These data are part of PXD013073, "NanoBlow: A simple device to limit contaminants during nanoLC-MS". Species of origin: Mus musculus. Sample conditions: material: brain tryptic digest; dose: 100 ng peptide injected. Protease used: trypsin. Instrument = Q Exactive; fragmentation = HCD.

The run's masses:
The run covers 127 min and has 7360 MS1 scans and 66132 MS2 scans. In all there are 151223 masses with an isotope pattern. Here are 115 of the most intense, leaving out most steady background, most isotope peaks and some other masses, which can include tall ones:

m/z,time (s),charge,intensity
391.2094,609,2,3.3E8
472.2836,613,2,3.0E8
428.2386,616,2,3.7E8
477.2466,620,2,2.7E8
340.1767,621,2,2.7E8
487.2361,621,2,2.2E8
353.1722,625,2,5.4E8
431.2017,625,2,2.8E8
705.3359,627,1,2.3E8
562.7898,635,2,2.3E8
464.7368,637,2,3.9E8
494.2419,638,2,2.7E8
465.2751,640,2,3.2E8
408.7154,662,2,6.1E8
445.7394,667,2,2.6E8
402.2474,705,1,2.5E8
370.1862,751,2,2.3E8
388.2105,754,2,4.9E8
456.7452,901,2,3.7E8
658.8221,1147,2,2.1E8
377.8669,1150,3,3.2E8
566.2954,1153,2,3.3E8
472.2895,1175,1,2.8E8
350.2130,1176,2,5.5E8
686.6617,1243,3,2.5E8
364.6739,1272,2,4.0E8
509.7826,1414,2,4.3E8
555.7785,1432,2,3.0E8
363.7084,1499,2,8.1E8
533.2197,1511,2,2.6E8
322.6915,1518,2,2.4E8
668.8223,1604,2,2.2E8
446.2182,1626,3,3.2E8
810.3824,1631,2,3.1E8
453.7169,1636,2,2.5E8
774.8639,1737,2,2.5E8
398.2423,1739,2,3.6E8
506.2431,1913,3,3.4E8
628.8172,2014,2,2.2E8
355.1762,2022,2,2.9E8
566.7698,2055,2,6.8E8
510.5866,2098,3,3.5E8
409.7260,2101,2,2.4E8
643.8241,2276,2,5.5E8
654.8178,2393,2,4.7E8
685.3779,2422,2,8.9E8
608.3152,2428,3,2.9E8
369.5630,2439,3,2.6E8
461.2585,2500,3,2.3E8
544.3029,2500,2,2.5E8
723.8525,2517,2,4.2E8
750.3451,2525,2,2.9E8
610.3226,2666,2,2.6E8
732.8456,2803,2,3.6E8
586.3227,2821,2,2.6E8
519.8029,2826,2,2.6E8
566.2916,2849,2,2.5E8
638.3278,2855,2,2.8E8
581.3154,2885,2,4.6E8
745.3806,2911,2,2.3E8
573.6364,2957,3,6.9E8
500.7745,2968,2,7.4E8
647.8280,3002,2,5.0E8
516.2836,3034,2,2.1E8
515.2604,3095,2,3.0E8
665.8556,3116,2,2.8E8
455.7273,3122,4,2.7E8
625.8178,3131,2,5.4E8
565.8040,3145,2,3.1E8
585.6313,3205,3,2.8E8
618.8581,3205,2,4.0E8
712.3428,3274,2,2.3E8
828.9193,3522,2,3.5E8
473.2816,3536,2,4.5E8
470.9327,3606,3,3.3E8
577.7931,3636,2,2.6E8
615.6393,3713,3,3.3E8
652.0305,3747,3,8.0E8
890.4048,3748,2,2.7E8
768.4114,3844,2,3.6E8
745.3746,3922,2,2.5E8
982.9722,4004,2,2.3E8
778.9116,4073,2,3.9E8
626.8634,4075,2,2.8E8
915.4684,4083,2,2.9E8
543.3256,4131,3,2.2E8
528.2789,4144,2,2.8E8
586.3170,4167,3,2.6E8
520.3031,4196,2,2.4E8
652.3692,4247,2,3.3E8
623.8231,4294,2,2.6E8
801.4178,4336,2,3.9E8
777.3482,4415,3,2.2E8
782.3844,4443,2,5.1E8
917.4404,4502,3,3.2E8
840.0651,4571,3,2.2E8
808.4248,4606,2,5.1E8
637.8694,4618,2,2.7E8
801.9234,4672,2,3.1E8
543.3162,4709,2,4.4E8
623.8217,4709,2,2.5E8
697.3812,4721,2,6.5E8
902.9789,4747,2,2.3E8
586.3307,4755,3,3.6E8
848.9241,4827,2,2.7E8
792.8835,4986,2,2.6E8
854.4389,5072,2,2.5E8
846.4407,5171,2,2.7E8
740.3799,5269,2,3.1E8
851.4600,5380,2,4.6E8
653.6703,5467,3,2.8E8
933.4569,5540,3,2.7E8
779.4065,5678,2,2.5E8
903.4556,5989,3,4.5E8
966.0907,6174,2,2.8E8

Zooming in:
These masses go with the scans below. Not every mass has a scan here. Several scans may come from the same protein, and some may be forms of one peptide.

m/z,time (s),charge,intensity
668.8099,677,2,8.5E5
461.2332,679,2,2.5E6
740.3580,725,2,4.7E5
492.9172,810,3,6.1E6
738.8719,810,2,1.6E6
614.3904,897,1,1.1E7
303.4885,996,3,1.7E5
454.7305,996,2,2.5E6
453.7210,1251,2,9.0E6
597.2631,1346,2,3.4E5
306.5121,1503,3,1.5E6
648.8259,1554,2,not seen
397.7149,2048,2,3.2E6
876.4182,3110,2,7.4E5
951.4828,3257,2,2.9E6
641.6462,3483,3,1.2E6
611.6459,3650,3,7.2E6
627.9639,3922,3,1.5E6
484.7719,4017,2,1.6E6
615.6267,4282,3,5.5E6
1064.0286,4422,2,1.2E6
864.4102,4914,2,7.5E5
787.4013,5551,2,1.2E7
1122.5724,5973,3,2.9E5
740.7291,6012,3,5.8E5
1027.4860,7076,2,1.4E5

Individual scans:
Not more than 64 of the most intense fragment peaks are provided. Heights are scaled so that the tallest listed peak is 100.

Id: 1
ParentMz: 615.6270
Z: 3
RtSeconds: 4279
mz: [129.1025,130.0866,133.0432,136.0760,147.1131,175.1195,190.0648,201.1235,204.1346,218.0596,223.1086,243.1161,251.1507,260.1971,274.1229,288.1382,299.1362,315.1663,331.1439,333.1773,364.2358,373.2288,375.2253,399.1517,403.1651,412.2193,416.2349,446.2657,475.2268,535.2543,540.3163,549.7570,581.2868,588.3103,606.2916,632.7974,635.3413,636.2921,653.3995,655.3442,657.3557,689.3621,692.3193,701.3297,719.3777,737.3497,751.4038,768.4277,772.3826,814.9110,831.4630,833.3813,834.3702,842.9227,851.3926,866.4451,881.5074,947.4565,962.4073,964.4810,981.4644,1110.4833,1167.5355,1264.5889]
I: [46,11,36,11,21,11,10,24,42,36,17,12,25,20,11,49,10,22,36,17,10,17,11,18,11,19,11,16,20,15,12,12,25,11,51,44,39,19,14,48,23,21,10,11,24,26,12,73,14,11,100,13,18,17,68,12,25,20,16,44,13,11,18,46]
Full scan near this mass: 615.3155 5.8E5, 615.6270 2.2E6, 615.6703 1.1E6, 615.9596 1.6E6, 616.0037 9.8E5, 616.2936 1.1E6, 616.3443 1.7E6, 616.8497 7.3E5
Best candidate: C[+57.0215]GIIHPGEDFLC[+57.0215]LEGK
Conf.: toss-up, 50%
Close rivals: C[+57.0215]GILHPGEDFLC[+57.0215]LEGK - toss-up, 50%
Mass alone cannot separate the I and L versions.
From: Plasma membrane calcium-transporting ATPase 2 (Atp2b2, Q9R0K7) (or a close relative)
Labelled peaks, taking the likeliest candidate: 129.10 = y1-H2O | 130.09 = y1-NH3 | 133.04 = a1 | 147.11 = y1 | 190.06 = a2 | 204.13 = y2 | 218.06 = b2 | 315.17 = y3-H2O | 331.14 = b3 | 333.18 = y3 | 364.24 = internal IIH | 399.15 = internal PGED | 403.17 = internal C[+57.0215]LE | 446.27 = y4 | 581.29 = b5 | 606.29 = y5 | 632.80 = y11++ | 692.32 = y12-H2O++ | 701.33 = y12++ | 719.38 = y6 | 842.92 = y15++ | 866.45 = y7 | 981.46 = y8 | 1167.54 = y10 | 1264.59 = y11

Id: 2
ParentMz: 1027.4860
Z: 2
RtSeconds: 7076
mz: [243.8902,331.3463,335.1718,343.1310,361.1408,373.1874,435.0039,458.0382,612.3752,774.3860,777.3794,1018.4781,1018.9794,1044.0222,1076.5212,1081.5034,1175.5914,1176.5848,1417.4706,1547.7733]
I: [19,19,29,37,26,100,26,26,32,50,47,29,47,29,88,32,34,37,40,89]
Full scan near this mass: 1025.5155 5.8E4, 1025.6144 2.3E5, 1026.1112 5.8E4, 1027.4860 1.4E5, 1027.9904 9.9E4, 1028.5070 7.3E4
Best candidate: unknown

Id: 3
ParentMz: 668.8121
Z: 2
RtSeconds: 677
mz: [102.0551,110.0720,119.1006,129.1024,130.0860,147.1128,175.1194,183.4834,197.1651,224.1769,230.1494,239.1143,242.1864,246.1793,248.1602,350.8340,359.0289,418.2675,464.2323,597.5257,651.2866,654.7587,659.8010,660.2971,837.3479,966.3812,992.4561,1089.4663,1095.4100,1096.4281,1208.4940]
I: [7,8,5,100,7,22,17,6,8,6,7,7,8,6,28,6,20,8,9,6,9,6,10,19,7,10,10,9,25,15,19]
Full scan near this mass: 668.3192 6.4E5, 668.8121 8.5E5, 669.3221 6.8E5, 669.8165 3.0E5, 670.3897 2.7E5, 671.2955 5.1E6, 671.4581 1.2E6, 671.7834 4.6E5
Best candidate: KLEEEEDSETK
Conf.: near certain, 99%
Close rivals: -
From: Vacuolar protein sorting-associated protein 33B (Vps33b, P59016)
Labelled peaks: 102.06 = immonium E | 129.10 = y1-H2O | 130.09 = y1-NH3 | 147.11 = y1 | 224.18 = b2-H2O | 230.15 = y2-H2O | 242.19 = b2 | 248.16 = y2 | 464.23 = y4 | 659.80 = prec-H2O++ | 660.30 = prec-NH3++ | 837.35 = y7 | 966.38 = y8 | 1089.47 = b9 | 1208.49 = y10

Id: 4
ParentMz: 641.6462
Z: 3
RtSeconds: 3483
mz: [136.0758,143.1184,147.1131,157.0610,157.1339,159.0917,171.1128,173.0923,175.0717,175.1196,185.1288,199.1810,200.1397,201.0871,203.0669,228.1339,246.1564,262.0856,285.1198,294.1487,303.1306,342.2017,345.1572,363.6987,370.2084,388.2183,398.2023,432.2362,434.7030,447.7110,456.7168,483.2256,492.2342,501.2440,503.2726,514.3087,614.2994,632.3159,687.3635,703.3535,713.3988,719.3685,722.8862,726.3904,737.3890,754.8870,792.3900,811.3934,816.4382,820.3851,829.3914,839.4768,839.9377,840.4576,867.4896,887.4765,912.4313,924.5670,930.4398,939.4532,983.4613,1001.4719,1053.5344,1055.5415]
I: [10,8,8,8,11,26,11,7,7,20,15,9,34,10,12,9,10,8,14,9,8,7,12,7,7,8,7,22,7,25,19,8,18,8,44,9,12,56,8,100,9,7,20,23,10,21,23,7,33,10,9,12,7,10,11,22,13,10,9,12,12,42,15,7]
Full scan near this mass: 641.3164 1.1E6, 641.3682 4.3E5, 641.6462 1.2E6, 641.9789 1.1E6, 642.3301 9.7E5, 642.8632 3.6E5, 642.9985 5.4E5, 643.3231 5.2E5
Best candidate: SDSC[+57.0215]SDFTAILPDKPNR
Conf.: very likely, 90%
Close rivals: -
From: Regulator of G-protein signaling 8 (Rgs8, Q8BXT1)
Labelled peaks: 175.07 = a2 | 175.12 = y1 | 203.07 = b2 | 363.70 = y6++ | 514.31 = y4 | 726.39 = y6 | 737.39 = y13++ | 839.48 = y7

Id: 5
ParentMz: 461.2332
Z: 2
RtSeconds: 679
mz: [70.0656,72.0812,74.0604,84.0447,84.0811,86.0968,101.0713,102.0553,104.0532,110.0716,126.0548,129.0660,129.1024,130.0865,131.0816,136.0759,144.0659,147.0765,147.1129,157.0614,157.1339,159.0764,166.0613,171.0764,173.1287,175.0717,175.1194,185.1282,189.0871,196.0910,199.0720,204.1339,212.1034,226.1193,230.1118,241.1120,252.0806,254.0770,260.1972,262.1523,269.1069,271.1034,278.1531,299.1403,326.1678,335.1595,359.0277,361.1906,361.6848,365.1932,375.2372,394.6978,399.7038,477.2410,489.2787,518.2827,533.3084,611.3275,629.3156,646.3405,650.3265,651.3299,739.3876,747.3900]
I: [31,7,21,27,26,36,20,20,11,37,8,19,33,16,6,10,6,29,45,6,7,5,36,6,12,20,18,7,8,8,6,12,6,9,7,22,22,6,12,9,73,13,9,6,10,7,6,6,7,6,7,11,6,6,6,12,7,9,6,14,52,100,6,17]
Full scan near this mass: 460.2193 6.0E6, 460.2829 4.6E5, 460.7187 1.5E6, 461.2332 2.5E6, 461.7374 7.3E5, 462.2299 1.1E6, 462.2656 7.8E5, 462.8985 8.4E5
Best candidate: SSTQEEIK
Conf.: near certain, 99%
Close rivals: -
From: Cofilin-2 (Cfl2, P45591)
Labelled peaks: 74.06 = immonium T | 84.04 = immonium E-H2O | 84.08 = immonium K-NH3 | 86.10 = immonium L/I | 101.07 = immonium Q | 102.06 = immonium E | 129.10 = y1-H2O | 130.09 = y1-NH3 | 147.08 = a2 | 147.11 = y1 | 157.06 = b2-H2O | 175.07 = b2 | 260.20 = y2 | 365.19 = y6-H2O++ | 518.28 = y4 | 629.32 = y5-NH3 | 646.34 = y5 | 747.39 = y6

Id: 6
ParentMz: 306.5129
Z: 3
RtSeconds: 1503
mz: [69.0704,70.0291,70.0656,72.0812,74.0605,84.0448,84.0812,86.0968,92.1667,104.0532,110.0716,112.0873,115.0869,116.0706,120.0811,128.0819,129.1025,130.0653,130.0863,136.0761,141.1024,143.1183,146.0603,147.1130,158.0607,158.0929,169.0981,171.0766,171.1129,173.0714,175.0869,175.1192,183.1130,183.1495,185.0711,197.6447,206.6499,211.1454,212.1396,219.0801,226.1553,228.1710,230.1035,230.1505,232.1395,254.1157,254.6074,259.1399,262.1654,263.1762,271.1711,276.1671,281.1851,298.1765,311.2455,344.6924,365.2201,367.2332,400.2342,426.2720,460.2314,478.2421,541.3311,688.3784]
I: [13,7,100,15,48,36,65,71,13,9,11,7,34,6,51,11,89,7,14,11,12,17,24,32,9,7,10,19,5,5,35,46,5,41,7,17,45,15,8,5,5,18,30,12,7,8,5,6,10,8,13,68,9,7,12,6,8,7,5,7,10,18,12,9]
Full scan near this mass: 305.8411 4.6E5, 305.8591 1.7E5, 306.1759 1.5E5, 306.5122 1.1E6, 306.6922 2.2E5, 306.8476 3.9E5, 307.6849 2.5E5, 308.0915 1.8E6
Best candidate: KTLPSM[+15.9949]PK
Conf.: toss-up, 60%
Close rivals: -
From: Hypothetical LOC69357 (1700003E24Rik, Q8C1R9), if the peptide is right
Labelled peaks: 70.07 = immonium P | 74.06 = y1++ | 84.08 = immonium K-NH3 | 86.10 = immonium L/I | 104.05 = immonium M | 129.10 = y1-H2O | 130.09 = y1-NH3 | 147.11 = y1 | 212.14 = b2-H2O | 226.16 = y2-H2O | 230.15 = b2 | 298.18 = internal LPS | 344.69 = y6++ | 460.23 = y4-H2O | 478.24 = y4 | 688.38 = y6

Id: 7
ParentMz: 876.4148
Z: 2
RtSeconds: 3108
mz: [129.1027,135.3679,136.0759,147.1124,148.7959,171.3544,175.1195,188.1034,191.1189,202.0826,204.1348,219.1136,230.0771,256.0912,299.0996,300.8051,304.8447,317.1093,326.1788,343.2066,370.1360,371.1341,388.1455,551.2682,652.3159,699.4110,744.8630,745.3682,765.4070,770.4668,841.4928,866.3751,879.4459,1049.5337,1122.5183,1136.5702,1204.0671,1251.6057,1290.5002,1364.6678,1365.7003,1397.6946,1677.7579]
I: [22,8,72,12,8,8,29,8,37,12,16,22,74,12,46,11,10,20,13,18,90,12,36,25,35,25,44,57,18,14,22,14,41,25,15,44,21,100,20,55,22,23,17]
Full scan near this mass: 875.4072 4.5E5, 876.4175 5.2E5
Best candidate: N[+0.9840]NSAIDSGINLTTDTSK
Conf.: toss-up, 60%
Close rivals: NN[+0.9840]SAIDSGINLTTDTSK - toss-up, 40%
Positional isomers that this scan does not fully resolve.
From: Plasma membrane calcium-transporting ATPase 2 (Atp2b2, Q9R0K7)
Labelled peaks, taking the likeliest candidate: 129.10 = y1-H2O | 147.11 = y1 | 202.08 = a2 | 230.08 = b2 | 299.10 = b3-H2O | 317.11 = b3 | 370.14 = b4-H2O | 388.15 = b4 | 551.27 = y5 | 652.32 = y6 | 765.41 = y7 | 879.45 = y8 | 1049.53 = y10 | 1136.57 = y11 | 1251.61 = y12

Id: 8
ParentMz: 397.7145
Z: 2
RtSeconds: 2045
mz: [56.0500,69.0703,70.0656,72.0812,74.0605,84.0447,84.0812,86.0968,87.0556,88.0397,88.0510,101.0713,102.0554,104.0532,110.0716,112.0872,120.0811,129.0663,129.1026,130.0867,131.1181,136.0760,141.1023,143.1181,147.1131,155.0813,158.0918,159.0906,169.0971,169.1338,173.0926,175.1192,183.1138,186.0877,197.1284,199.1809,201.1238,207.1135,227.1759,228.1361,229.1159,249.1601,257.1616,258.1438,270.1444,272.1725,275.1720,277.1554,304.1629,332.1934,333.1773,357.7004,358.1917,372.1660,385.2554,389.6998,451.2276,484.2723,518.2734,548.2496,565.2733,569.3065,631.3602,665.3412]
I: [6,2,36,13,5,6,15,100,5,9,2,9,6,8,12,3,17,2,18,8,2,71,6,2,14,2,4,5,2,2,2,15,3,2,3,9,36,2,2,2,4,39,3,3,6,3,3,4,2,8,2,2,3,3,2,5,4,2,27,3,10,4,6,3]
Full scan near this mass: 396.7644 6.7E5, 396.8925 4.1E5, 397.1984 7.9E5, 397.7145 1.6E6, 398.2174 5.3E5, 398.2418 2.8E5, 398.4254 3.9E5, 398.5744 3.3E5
Best candidate: GPAAPEPR
Conf.: likely, 65%
Close rivals: -
From: Complement C1q tumor necrosis factor-related protein 4 (C1qtnf4, Q8R066), if the peptide is right
Labelled peaks: 70.07 = immonium P | 84.04 = immonium E-H2O | 102.06 = immonium E | 112.09 = immonium R-NH3 | 155.08 = b2 | 158.09 = y1-NH3 | 175.12 = y1 | 272.17 = y2 | 569.31 = y5

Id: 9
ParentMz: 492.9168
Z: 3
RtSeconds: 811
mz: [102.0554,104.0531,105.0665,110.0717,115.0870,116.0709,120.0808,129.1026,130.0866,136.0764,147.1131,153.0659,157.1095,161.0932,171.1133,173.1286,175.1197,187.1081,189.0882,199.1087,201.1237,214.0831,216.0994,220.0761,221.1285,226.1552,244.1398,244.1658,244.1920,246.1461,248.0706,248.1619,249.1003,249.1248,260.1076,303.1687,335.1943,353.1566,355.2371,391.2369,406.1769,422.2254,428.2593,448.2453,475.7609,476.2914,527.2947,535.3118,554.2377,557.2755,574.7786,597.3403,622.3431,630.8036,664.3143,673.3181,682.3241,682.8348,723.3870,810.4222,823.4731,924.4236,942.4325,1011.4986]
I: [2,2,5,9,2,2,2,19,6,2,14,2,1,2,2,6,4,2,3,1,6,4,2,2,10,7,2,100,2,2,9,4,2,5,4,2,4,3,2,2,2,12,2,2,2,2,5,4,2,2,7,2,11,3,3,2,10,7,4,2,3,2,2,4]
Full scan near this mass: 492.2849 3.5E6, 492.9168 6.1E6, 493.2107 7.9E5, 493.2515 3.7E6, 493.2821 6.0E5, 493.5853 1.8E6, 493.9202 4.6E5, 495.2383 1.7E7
Best candidate: ISQHGGSSTSLSSTK
Conf.: near certain, 99%
Close rivals: -
From: Serine/threonine-protein kinase DCLK1 (Dclk1, Q9JLM8)
Labelled peaks: 110.07 = immonium H | 116.07 = y2-NH3++ | 129.10 = y1-H2O | 130.09 = y1-NH3 | 147.11 = y1 | 173.13 = a2 | 201.12 = b2 | 248.16 = y2 | 335.19 = y3 | 353.16 = internal SQH | 422.23 = y4 | 535.31 = y5 | 574.78 = y12++ | 622.34 = y6 | 673.32 = y14-H2O++ | 682.32 = y14++ | 723.39 = y7 | 810.42 = y8 | 924.42 = b10-H2O | 942.43 = b10 | 1011.50 = y11

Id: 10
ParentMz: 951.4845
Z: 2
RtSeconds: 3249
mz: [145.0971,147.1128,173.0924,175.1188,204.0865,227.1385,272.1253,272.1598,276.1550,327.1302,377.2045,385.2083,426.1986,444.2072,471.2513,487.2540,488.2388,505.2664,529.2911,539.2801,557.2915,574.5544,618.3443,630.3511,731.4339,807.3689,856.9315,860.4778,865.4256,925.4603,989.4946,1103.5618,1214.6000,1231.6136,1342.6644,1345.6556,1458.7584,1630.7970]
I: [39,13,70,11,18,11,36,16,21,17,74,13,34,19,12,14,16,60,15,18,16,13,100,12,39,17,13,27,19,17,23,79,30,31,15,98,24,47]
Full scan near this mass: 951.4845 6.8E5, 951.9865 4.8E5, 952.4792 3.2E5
Best candidate: TAVGDLNQNEEILQTEK
Conf.: near certain, 99%
Close rivals: -
From: Glutamate receptor ionotropic, delta-2 (Grid2, Q61625)
Labelled peaks: 145.10 = a2 | 147.11 = y1 | 173.09 = b2 | 272.13 = internal VGD | 272.16 = b3 | 276.16 = y2 | 377.20 = y3 | 385.21 = internal VGDL | 426.20 = b5-H2O | 444.21 = b5 | 487.25 = y4-H2O | 488.24 = y4-NH3 | 505.27 = y4 | 539.28 = b6-H2O | 557.29 = b6 | 618.34 = y5 | 731.43 = y6 | 856.93 = y15-NH3++ | 860.48 = y7 | 865.43 = y15++ | 1103.56 = y9 | 1214.60 = y10-NH3 | 1231.61 = y10 | 1345.66 = y11 | 1458.76 = y12 | 1630.80 = y14

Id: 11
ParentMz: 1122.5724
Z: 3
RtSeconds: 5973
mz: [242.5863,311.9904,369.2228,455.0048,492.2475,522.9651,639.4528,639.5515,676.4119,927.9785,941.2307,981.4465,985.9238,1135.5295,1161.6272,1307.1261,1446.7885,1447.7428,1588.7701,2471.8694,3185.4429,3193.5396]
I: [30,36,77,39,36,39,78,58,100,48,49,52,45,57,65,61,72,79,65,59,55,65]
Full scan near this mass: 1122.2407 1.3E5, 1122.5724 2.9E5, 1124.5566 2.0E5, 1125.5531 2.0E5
Best candidate: LSYGAFTNQIFASTSTDLPTSPTSEAPPLPPR isolated at M+2
Conf.: toss-up, 50%
Close rivals: LSYGAFTN[+0.9840]QIFASTSTDLPTSPTSEAPPLPPR isolated at M+1 - long shot, 5%
Either deamidation, or the instrument picked a heavier isotope.
From: Arf-GAP with SH3 domain, ANK repeat and PH domain-containing protein 1 (Asap1, Q9QWY8), if the peptide is right
Labelled peaks, taking the likeliest candidate: 369.22 = y3 | 492.25 = b5 | 676.41 = y6 | 1161.63 = y11 | 1588.77 = b15

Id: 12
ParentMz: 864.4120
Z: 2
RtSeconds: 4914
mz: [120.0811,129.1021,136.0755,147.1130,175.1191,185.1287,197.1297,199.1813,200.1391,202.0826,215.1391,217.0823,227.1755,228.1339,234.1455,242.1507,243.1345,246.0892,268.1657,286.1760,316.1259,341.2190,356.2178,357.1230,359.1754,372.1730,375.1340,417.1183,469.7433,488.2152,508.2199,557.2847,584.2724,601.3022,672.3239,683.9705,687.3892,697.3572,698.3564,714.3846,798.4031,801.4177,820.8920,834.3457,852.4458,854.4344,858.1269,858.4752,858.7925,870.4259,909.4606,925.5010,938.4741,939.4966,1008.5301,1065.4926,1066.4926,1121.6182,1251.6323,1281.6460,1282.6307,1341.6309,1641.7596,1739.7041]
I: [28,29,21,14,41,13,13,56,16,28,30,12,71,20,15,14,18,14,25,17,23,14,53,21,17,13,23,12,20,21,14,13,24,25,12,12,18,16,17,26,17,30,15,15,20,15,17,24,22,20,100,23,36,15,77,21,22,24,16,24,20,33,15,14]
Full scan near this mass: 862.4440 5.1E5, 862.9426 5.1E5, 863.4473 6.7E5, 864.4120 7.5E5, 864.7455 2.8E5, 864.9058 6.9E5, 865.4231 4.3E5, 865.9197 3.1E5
Best candidate: SNNMC[+57.0215]IVGGFTQMIR
Conf.: near certain, 99%
Close rivals: -
From: Mitochondrial adenyl nucleotide antiporter SLC25A25 (Slc25a25, A2ASZ8)
Labelled peaks: 120.08 = immonium F | 175.12 = y1 | 202.08 = b2 | 316.13 = b3 | 508.22 = internal FTQM | 820.89 = y14++ | 852.45 = y7 | 909.46 = y8 | 1008.53 = y9 | 1121.62 = y10 | 1281.65 = y11

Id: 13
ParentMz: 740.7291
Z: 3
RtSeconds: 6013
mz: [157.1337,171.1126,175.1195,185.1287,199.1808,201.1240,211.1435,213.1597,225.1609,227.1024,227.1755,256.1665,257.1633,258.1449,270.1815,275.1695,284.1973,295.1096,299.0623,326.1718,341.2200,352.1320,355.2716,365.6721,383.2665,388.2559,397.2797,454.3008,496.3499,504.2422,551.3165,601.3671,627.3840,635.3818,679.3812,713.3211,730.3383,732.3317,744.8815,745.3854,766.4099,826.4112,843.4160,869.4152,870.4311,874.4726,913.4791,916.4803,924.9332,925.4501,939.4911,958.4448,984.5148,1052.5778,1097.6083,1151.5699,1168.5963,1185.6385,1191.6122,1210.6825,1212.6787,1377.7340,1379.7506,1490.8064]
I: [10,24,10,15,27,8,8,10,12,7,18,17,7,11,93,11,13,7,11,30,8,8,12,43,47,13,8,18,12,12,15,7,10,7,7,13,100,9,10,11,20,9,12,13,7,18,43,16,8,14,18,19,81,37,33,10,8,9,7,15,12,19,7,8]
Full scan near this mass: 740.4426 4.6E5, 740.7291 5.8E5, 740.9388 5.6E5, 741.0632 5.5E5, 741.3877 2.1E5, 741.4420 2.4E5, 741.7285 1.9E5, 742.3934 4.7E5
Best candidate: ILLDAHFELPLDIPEEEAR
Conf.: very likely, 90%
Close rivals: -
From: Protein unc-13 homolog A (Unc13a, Q4KUS2)
Labelled peaks: 175.12 = y1 | 199.18 = a2 | 227.18 = b2 | 326.17 = internal PLD | 365.67 = y6++ | 504.24 = y4 | 713.32 = y6-NH3 | 730.34 = y6 | 843.42 = y7 | 939.49 = b8 | 958.44 = y8 | 1052.58 = b9 | 1151.57 = y10-NH3 | 1168.60 = y10 | 1377.73 = b12 | 1490.81 = b13
Looks chimeric with: GLVLIAFSQYLQK [z=2] - 171.11 = b2 | 270.18 = b3 | 275.17 = y2 | 383.27 = b4 | 388.26 = y3 | 496.35 = b5 | 551.32 = y4 | 679.38 = y5 | 766.41 = y6 | 913.48 = y7 | 984.51 = y8 | 1210.68 = y10

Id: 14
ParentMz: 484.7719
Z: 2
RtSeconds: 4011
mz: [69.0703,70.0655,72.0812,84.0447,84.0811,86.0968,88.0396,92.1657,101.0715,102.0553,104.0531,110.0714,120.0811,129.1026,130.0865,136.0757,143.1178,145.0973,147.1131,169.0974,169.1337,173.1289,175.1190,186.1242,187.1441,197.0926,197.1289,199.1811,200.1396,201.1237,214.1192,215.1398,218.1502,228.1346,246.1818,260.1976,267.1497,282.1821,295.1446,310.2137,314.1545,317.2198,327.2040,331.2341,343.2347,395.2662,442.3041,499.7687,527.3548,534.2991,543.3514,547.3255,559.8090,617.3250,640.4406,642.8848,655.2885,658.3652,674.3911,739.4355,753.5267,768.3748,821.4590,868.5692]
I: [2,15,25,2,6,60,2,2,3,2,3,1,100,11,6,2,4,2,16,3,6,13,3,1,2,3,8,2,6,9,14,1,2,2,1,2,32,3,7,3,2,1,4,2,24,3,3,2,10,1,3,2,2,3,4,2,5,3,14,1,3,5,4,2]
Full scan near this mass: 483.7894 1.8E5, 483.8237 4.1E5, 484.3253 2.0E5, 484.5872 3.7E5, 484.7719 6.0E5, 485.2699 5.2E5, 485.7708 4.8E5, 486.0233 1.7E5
Best candidate: FFMTVPVK
Conf.: near certain, 99%
Close rivals: -
From: Inactive dipeptidyl peptidase 10 (Dpp10, Q6NXK7)
Labelled peaks: 70.07 = immonium P | 72.08 = immonium V | 84.08 = immonium K-NH3 | 104.05 = immonium M | 120.08 = immonium F | 129.10 = y1-H2O | 130.09 = y1-NH3 | 147.11 = y1 | 169.13 = internal VP-CO | 173.13 = internal TV-CO | 197.13 = internal VP | 201.12 = internal TV | 246.18 = y2 | 267.15 = a2 | 295.14 = b2 | 343.23 = y3 | 442.30 = y4 | 543.35 = y5 | 674.39 = y6 | 821.46 = y7
Looks chimeric with: VNIIPVIAK [z=2] - 214.12 = b2 | 218.15 = y2 | 327.20 = b3 | 331.23 = y3 | 527.35 = y5 | 640.44 = y6 | 753.53 = y7

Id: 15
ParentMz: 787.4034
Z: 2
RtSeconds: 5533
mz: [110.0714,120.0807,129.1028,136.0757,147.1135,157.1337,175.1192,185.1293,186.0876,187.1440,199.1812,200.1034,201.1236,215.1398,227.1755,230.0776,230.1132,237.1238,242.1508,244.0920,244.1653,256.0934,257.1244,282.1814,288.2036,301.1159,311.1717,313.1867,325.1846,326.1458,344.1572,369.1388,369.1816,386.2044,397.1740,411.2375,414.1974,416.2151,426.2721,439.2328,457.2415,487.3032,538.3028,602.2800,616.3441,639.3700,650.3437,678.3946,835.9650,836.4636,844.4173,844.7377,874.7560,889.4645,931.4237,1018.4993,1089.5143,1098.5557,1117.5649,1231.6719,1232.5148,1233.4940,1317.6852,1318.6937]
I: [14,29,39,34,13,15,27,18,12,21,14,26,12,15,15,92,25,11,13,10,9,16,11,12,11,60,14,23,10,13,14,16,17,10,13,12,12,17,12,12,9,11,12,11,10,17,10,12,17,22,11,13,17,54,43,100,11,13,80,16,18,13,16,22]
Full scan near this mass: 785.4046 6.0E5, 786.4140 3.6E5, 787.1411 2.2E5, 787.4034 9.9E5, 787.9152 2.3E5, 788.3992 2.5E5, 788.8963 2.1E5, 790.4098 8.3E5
Best candidate: AGQSLVEC[+57.0215]LEQALR
Conf.: near certain, 99%
Close rivals: -
From: Ectonucleoside triphosphate diphosphohydrolase 2 (Entpd2, O55026)
Labelled peaks: 175.12 = y1 | 257.12 = b3 | 288.20 = y2 | 313.19 = internal QAL | 326.15 = b4-H2O | 344.16 = b4 | 386.20 = internal GQSL | 439.23 = b5-H2O | 457.24 = b5 | 487.30 = y4 | 538.30 = b6-H2O | 616.34 = y5 | 650.34 = y11-H2O++ | 889.46 = y7 | 1018.50 = y8 | 1117.56 = y9 | 1317.69 = y11 | 1318.69 = y11 iso1

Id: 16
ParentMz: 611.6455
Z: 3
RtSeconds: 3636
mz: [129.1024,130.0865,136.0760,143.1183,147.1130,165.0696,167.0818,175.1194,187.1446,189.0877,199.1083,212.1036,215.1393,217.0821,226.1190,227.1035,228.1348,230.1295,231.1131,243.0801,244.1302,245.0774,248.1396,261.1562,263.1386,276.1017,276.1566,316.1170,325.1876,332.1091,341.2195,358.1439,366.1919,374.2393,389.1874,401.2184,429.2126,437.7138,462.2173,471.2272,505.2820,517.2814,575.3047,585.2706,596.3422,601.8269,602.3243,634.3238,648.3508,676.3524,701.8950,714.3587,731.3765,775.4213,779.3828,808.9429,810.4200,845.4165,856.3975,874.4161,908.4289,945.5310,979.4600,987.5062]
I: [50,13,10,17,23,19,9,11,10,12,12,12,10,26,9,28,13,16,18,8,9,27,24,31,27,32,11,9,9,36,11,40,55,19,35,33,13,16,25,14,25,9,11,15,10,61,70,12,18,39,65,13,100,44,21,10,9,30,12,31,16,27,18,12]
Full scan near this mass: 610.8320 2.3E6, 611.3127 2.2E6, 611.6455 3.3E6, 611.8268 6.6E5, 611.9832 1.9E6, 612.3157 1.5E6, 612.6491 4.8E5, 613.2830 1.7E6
Best candidate: M[+15.9949]QLKPMEINPEMLNK isolated at M+1
Conf.: very likely, 90%
Close rivals: -
From: Ubiquitin carboxyl-terminal hydrolase isozyme L1 (Uchl1, Q9R0P9)
Labelled peaks: 129.10 = y1-H2O | 130.09 = y1-NH3 | 147.11 = y1 | 212.10 = b2-CH4SO | 244.13 = y2-NH3 | 261.16 = y2 | 276.10 = b2 | 325.19 = b3-CH4SO | 358.14 = internal PME | 366.19 = y6++ | 374.24 = y3 | 389.19 = b3 | 437.71 = b7++ | 471.23 = internal PMEI | 505.28 = y4 | 517.28 = b4 | 585.27 = internal PMEIN | 634.32 = y5 | 731.38 = y6 | 810.42 = b7-CH4SO | 845.42 = y7 | 874.42 = b7 | 987.51 = b8
Looks chimeric with: QFGIVTIGEEK [z=2] - 276.16 = y2 | 462.22 = y4 | 575.30 = y5 | 676.35 = y6 | 775.42 = y7 | 945.53 = y9

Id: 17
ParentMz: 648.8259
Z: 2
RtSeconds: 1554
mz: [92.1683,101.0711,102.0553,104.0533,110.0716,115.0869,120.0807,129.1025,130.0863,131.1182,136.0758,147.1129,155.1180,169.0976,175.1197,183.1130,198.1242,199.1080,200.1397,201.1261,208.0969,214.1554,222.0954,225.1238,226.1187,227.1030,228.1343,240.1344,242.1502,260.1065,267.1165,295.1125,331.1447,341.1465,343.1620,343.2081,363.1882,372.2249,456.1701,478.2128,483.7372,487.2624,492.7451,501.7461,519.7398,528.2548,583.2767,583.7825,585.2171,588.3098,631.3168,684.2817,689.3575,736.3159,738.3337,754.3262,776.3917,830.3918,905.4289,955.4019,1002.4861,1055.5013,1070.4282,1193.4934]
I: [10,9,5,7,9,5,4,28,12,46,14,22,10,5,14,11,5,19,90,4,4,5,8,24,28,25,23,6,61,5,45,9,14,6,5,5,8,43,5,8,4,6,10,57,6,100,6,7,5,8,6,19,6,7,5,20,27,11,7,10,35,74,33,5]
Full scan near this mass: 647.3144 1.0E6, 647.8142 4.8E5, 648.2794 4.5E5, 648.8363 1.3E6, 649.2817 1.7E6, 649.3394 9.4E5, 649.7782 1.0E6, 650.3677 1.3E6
Best candidate: LQPQDDEVPQK
Conf.: very likely, 90%
Close rivals: -
From: mRNA cap guanine-N(7) methyltransferase (Rnmt, Q9D0L8)
Labelled peaks: 101.07 = immonium Q | 102.06 = immonium E | 129.10 = y1-H2O | 130.09 = y1-NH3 | 147.11 = y1 | 214.16 = a2 | 225.12 = b2-NH3 | 242.15 = b2 | 341.15 = internal PQD | 372.22 = y3 | 456.17 = internal PQDD | 519.74 = y9-NH3++ | 528.25 = y9++ | 583.28 = y10-H2O++ | 583.78 = y10-H2O++ iso1 | 585.22 = internal PQDDE | 684.28 = internal PQDDEV | 830.39 = y7 | 1055.50 = y9

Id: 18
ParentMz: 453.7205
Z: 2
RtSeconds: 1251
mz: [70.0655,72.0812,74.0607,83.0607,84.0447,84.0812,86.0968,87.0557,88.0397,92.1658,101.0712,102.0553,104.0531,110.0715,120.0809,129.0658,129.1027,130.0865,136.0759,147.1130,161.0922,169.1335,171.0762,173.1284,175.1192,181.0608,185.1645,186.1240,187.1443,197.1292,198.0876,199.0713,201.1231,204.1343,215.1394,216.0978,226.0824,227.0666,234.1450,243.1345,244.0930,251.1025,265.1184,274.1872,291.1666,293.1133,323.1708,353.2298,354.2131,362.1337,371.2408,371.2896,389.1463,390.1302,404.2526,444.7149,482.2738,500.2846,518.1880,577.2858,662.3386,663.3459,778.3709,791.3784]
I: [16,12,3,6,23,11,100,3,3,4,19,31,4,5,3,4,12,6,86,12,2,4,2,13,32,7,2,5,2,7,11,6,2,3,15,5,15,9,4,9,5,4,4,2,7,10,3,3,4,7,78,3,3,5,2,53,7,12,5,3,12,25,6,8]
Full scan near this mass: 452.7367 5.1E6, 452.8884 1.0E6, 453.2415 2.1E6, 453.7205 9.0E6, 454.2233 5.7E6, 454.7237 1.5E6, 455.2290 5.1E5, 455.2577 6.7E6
Best candidate: QDYEPVR
Conf.: near certain, 99%
Close rivals: -
From: Plasma membrane calcium-transporting ATPase 2 (Atp2b2, Q9R0K7)
Labelled peaks: 70.07 = immonium P | 72.08 = immonium V | 84.04 = immonium E-H2O | 88.04 = immonium D | 101.07 = a1 | 102.06 = immonium E | 136.08 = immonium Y | 169.13 = internal PV-CO | 175.12 = y1 | 197.13 = internal PV | 216.10 = a2 | 226.08 = b2-H2O | 227.07 = b2-NH3 | 244.09 = b2 | 265.12 = internal YE-CO | 274.19 = y2 | 293.11 = internal YE | 323.17 = y5-H2O++ | 353.23 = y3-H2O | 354.21 = y3-NH3 | 371.24 = y3 | 389.15 = b3-H2O | 390.13 = b3-NH3 | 444.71 = prec-H2O++ | 482.27 = y4-H2O | 500.28 = y4 | 518.19 = b4-H2O | 663.35 = y5 | 778.37 = y6

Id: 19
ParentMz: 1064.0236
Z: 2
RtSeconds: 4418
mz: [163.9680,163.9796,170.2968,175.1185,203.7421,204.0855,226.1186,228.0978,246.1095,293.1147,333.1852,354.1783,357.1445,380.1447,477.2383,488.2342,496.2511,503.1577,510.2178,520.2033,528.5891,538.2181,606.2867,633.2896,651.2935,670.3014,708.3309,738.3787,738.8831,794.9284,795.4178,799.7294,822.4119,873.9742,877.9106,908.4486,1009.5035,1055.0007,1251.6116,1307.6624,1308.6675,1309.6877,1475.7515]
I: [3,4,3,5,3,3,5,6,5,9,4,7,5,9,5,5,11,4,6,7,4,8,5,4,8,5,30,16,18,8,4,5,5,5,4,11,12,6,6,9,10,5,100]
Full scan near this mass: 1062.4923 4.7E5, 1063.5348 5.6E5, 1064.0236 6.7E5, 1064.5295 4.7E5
Best candidate: YESSALPAGQLTSLPDYASR isolated at M+1
Conf.: very likely, 90%
Close rivals: -
From: Heat shock protein 75 kDa, mitochondrial (Trap1, Q9CQN1)
Labelled peaks: 175.12 = y1 | 226.12 = internal PAG | 228.10 = internal SSA-H2O | 246.11 = internal SSA | 293.11 = b2 | 333.19 = y3 | 354.18 = internal PAGQ | 380.14 = b3 | 496.25 = y4 | 510.22 = a5 | 520.20 = b5-H2O | 538.22 = b5 | 633.29 = b6-H2O | 651.29 = b6 | 708.33 = y6 | 738.38 = y14++ | 738.88 = y14++ iso1 | 794.93 = y15++ | 908.45 = y8 | 1009.50 = y9 | 1055.00 = prec-NH3++ | 1307.66 = y12 | 1308.67 = y12 iso1 | 1475.75 = y14

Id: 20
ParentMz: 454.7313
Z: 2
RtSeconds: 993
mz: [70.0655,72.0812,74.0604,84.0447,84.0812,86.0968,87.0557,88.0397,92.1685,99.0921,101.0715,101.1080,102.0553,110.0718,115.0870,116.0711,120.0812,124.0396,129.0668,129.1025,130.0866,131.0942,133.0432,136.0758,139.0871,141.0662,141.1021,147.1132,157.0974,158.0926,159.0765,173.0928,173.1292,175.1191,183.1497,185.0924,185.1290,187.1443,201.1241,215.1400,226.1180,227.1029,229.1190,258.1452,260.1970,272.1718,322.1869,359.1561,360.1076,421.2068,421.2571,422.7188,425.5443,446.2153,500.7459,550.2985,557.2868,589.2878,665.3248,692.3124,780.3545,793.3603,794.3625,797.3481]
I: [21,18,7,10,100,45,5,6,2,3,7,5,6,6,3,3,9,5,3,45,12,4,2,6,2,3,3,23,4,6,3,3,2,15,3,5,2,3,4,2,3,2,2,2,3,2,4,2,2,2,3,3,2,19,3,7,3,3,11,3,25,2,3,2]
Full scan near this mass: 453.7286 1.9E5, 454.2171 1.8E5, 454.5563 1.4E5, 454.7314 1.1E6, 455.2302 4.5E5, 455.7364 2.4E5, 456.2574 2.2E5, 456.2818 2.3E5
Best candidate: KDDEVFR
Conf.: near certain, 99%
Close rivals: -
From: Glutamate receptor ionotropic, delta-2 (Grid2, Q61625)
Labelled peaks: 72.08 = immonium V | 84.04 = immonium E-H2O | 84.08 = immonium K-NH3 | 88.04 = immonium D | 101.11 = a1 | 102.06 = immonium E | 120.08 = immonium F | 158.09 = y1-NH3 | 175.12 = y1 | 226.12 = b2-H2O | 227.10 = b2-NH3 | 322.19 = y2 | 359.16 = b3 | 421.26 = y3 | 446.22 = prec-NH3++ | 550.30 = y4 | 665.32 = y5 | 780.35 = y6

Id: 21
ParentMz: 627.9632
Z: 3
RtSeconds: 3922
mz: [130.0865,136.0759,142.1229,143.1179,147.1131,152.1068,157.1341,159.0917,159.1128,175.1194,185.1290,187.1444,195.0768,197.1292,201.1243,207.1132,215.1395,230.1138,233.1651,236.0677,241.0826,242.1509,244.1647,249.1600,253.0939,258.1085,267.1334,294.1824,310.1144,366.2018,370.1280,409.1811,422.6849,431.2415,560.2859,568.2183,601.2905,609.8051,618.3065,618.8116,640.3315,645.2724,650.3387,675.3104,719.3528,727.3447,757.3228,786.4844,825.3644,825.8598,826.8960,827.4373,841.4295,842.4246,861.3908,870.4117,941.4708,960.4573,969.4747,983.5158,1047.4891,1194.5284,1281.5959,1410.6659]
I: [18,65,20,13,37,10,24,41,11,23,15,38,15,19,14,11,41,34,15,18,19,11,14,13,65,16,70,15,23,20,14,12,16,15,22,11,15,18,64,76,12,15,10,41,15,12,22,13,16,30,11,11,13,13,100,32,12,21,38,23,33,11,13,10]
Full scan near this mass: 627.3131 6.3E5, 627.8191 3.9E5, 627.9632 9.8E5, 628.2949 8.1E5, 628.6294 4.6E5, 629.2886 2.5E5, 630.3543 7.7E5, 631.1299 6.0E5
Best candidate: LTQEESFSVWDEHFK
Conf.: near certain, 99%
Close rivals: -
From: CLIP-associating protein 2 (Clasp2, Q8BRT1)
Labelled peaks: 130.09 = y1-NH3 | 147.11 = y1 | 159.09 = immonium W | 187.14 = a2 | 197.13 = b2-H2O | 215.14 = b2 | 294.18 = y2 | 422.68 = y6-NH3++ | 431.24 = y3 | 560.29 = y4 | 568.22 = internal WDEH | 601.29 = b5 | 675.31 = y5 | 825.36 = y13-H2O++ | 825.86 = y13-NH3++ | 861.39 = y6 | 960.46 = y7 | 1047.49 = y8 | 1281.60 = y10

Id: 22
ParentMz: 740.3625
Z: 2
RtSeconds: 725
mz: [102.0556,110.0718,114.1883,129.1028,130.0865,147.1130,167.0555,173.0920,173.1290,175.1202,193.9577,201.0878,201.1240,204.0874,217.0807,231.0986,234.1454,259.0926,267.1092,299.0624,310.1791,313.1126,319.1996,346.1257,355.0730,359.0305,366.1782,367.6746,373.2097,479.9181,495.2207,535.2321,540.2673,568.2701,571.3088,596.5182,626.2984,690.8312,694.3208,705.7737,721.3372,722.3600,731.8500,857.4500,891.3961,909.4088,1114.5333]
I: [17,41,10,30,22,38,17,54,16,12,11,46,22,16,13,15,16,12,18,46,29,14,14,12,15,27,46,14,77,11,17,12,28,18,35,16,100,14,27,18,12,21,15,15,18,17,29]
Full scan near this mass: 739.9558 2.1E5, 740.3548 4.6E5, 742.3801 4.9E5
Best candidate: VEHEQASQPTPEK
Conf.: near certain, 99%
Close rivals: -
From: Dystrobrevin alpha (Dtna, Q9D2N4)
Labelled peaks: 102.06 = immonium E | 110.07 = immonium H | 129.10 = y1-H2O | 130.09 = y1-NH3 | 147.11 = y1 | 201.12 = a2 | 267.11 = internal EH | 366.18 = b3 | 373.21 = y3 | 495.22 = b4 | 571.31 = y5 | 626.30 = y11++ | 690.83 = y12++ | 694.32 = b6 | 731.85 = prec-NH3++ | 857.45 = y8 | 891.40 = b8-H2O | 909.41 = b8 | 1114.53 = y10

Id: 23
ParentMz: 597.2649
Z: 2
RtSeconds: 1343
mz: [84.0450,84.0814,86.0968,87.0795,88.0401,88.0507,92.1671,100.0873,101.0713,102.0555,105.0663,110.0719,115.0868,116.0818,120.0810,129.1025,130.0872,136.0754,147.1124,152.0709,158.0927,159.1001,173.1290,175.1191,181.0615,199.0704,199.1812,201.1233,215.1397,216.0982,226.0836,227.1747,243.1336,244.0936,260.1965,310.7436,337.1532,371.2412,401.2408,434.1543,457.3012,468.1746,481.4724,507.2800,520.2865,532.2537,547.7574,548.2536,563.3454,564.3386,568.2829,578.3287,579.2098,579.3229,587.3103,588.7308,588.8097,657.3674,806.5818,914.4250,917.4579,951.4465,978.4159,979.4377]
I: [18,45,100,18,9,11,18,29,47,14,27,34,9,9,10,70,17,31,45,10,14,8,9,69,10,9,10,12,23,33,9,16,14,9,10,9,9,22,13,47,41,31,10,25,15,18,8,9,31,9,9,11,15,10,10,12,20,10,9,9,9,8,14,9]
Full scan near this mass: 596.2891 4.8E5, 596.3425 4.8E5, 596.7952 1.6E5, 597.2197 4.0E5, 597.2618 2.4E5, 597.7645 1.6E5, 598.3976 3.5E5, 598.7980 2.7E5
Best candidate: SQEDM[+15.9949]SEPVR
Conf.: very likely, 90%
Close rivals: -
From: CLIP-associating protein 2 (Clasp2, Q8BRT1)
Labelled peaks: 84.05 = immonium E-H2O | 88.04 = immonium D | 101.07 = immonium Q | 102.06 = immonium E | 158.09 = y1-NH3 | 175.12 = y1 | 199.07 = b2-NH3 | 216.10 = b2 | 371.24 = y3 | 587.31 = y5 | 914.43 = y8-CH4SO | 978.42 = y8

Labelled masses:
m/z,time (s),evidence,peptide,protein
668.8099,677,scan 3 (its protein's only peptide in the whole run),KLEEEEDSETK,Vps33b (rests on one peptide)
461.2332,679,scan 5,SSTQEEIK,Cfl2
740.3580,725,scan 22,VEHEQASQPTPEK,Dtna
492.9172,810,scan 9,ISQHGGSSTSLSSTK,Dclk1
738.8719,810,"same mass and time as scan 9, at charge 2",ISQHGGSSTSLSSTK,Dclk1
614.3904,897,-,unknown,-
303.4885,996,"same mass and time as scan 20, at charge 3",KDDEVFR,Grid2
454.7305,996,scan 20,KDDEVFR,Grid2
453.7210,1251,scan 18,QDYEPVR,Atp2b2
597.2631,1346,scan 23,SQEDM[+15.9949]SEPVR,Clasp2
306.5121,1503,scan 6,KTLPSM[+15.9949]PK (uncertain),"Hypothetical LOC69357 (Q8C1R9), if the peptide is right"
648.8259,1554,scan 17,LQPQDDEVPQK,Rnmt
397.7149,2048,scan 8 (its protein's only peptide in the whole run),GPAAPEPR (uncertain),"C1qtnf4, if the peptide is right (rests on one peptide)"
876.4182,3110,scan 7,N[+0.9840]NSAIDSGINLTTDTSK (site uncertain),Atp2b2
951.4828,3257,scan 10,TAVGDLNQNEEILQTEK,Grid2
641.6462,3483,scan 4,SDSC[+57.0215]SDFTAILPDKPNR,Rgs8
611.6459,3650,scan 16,M[+15.9949]QLKPMEINPEMLNK isolated at M+1,Uchl1
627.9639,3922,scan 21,LTQEESFSVWDEHFK,Clasp2
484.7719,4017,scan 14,FFMTVPVK,Dpp10
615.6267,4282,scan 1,C[+57.0215]GIIHPGEDFLC[+57.0215]LEGK (I or L uncertain),Atp2b2 (or a close relative)
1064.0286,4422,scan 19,YESSALPAGQLTSLPDYASR isolated at M+1,Trap1
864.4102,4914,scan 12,SNNMC[+57.0215]IVGGFTQMIR,Slc25a25
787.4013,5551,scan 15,AGQSLVEC[+57.0215]LEQALR,Entpd2
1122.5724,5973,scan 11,LSYGAFTNQIFASTSTDLPTSPTSEAPPLPPR isolated at M+2 (uncertain),"Asap1, if the peptide is right"
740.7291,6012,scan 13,ILLDAHFELPLDIPEEEAR,Unc13a
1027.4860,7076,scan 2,unknown,-

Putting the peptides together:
- Scans 1, 7 and 18: 3 peptides of Plasma membrane calcium-transporting ATPase 2 (Atp2b2, Q9R0K7). These scans cover residues 537-543, 700-715 and 1164-1180 of its 1198 residues. 1 of the peptides could also come from a close relative.
- Scans 10 and 20: 2 peptides of Glutamate receptor ionotropic, delta-2 (Grid2, Q61625). These scans cover residues 39-62 of its 1007 residues.
- Scans 21 and 23: 2 peptides of CLIP-associating protein 2 (Clasp2, Q8BRT1). These scans cover residues 947-956 and 1079-1093 of its 1286 residues.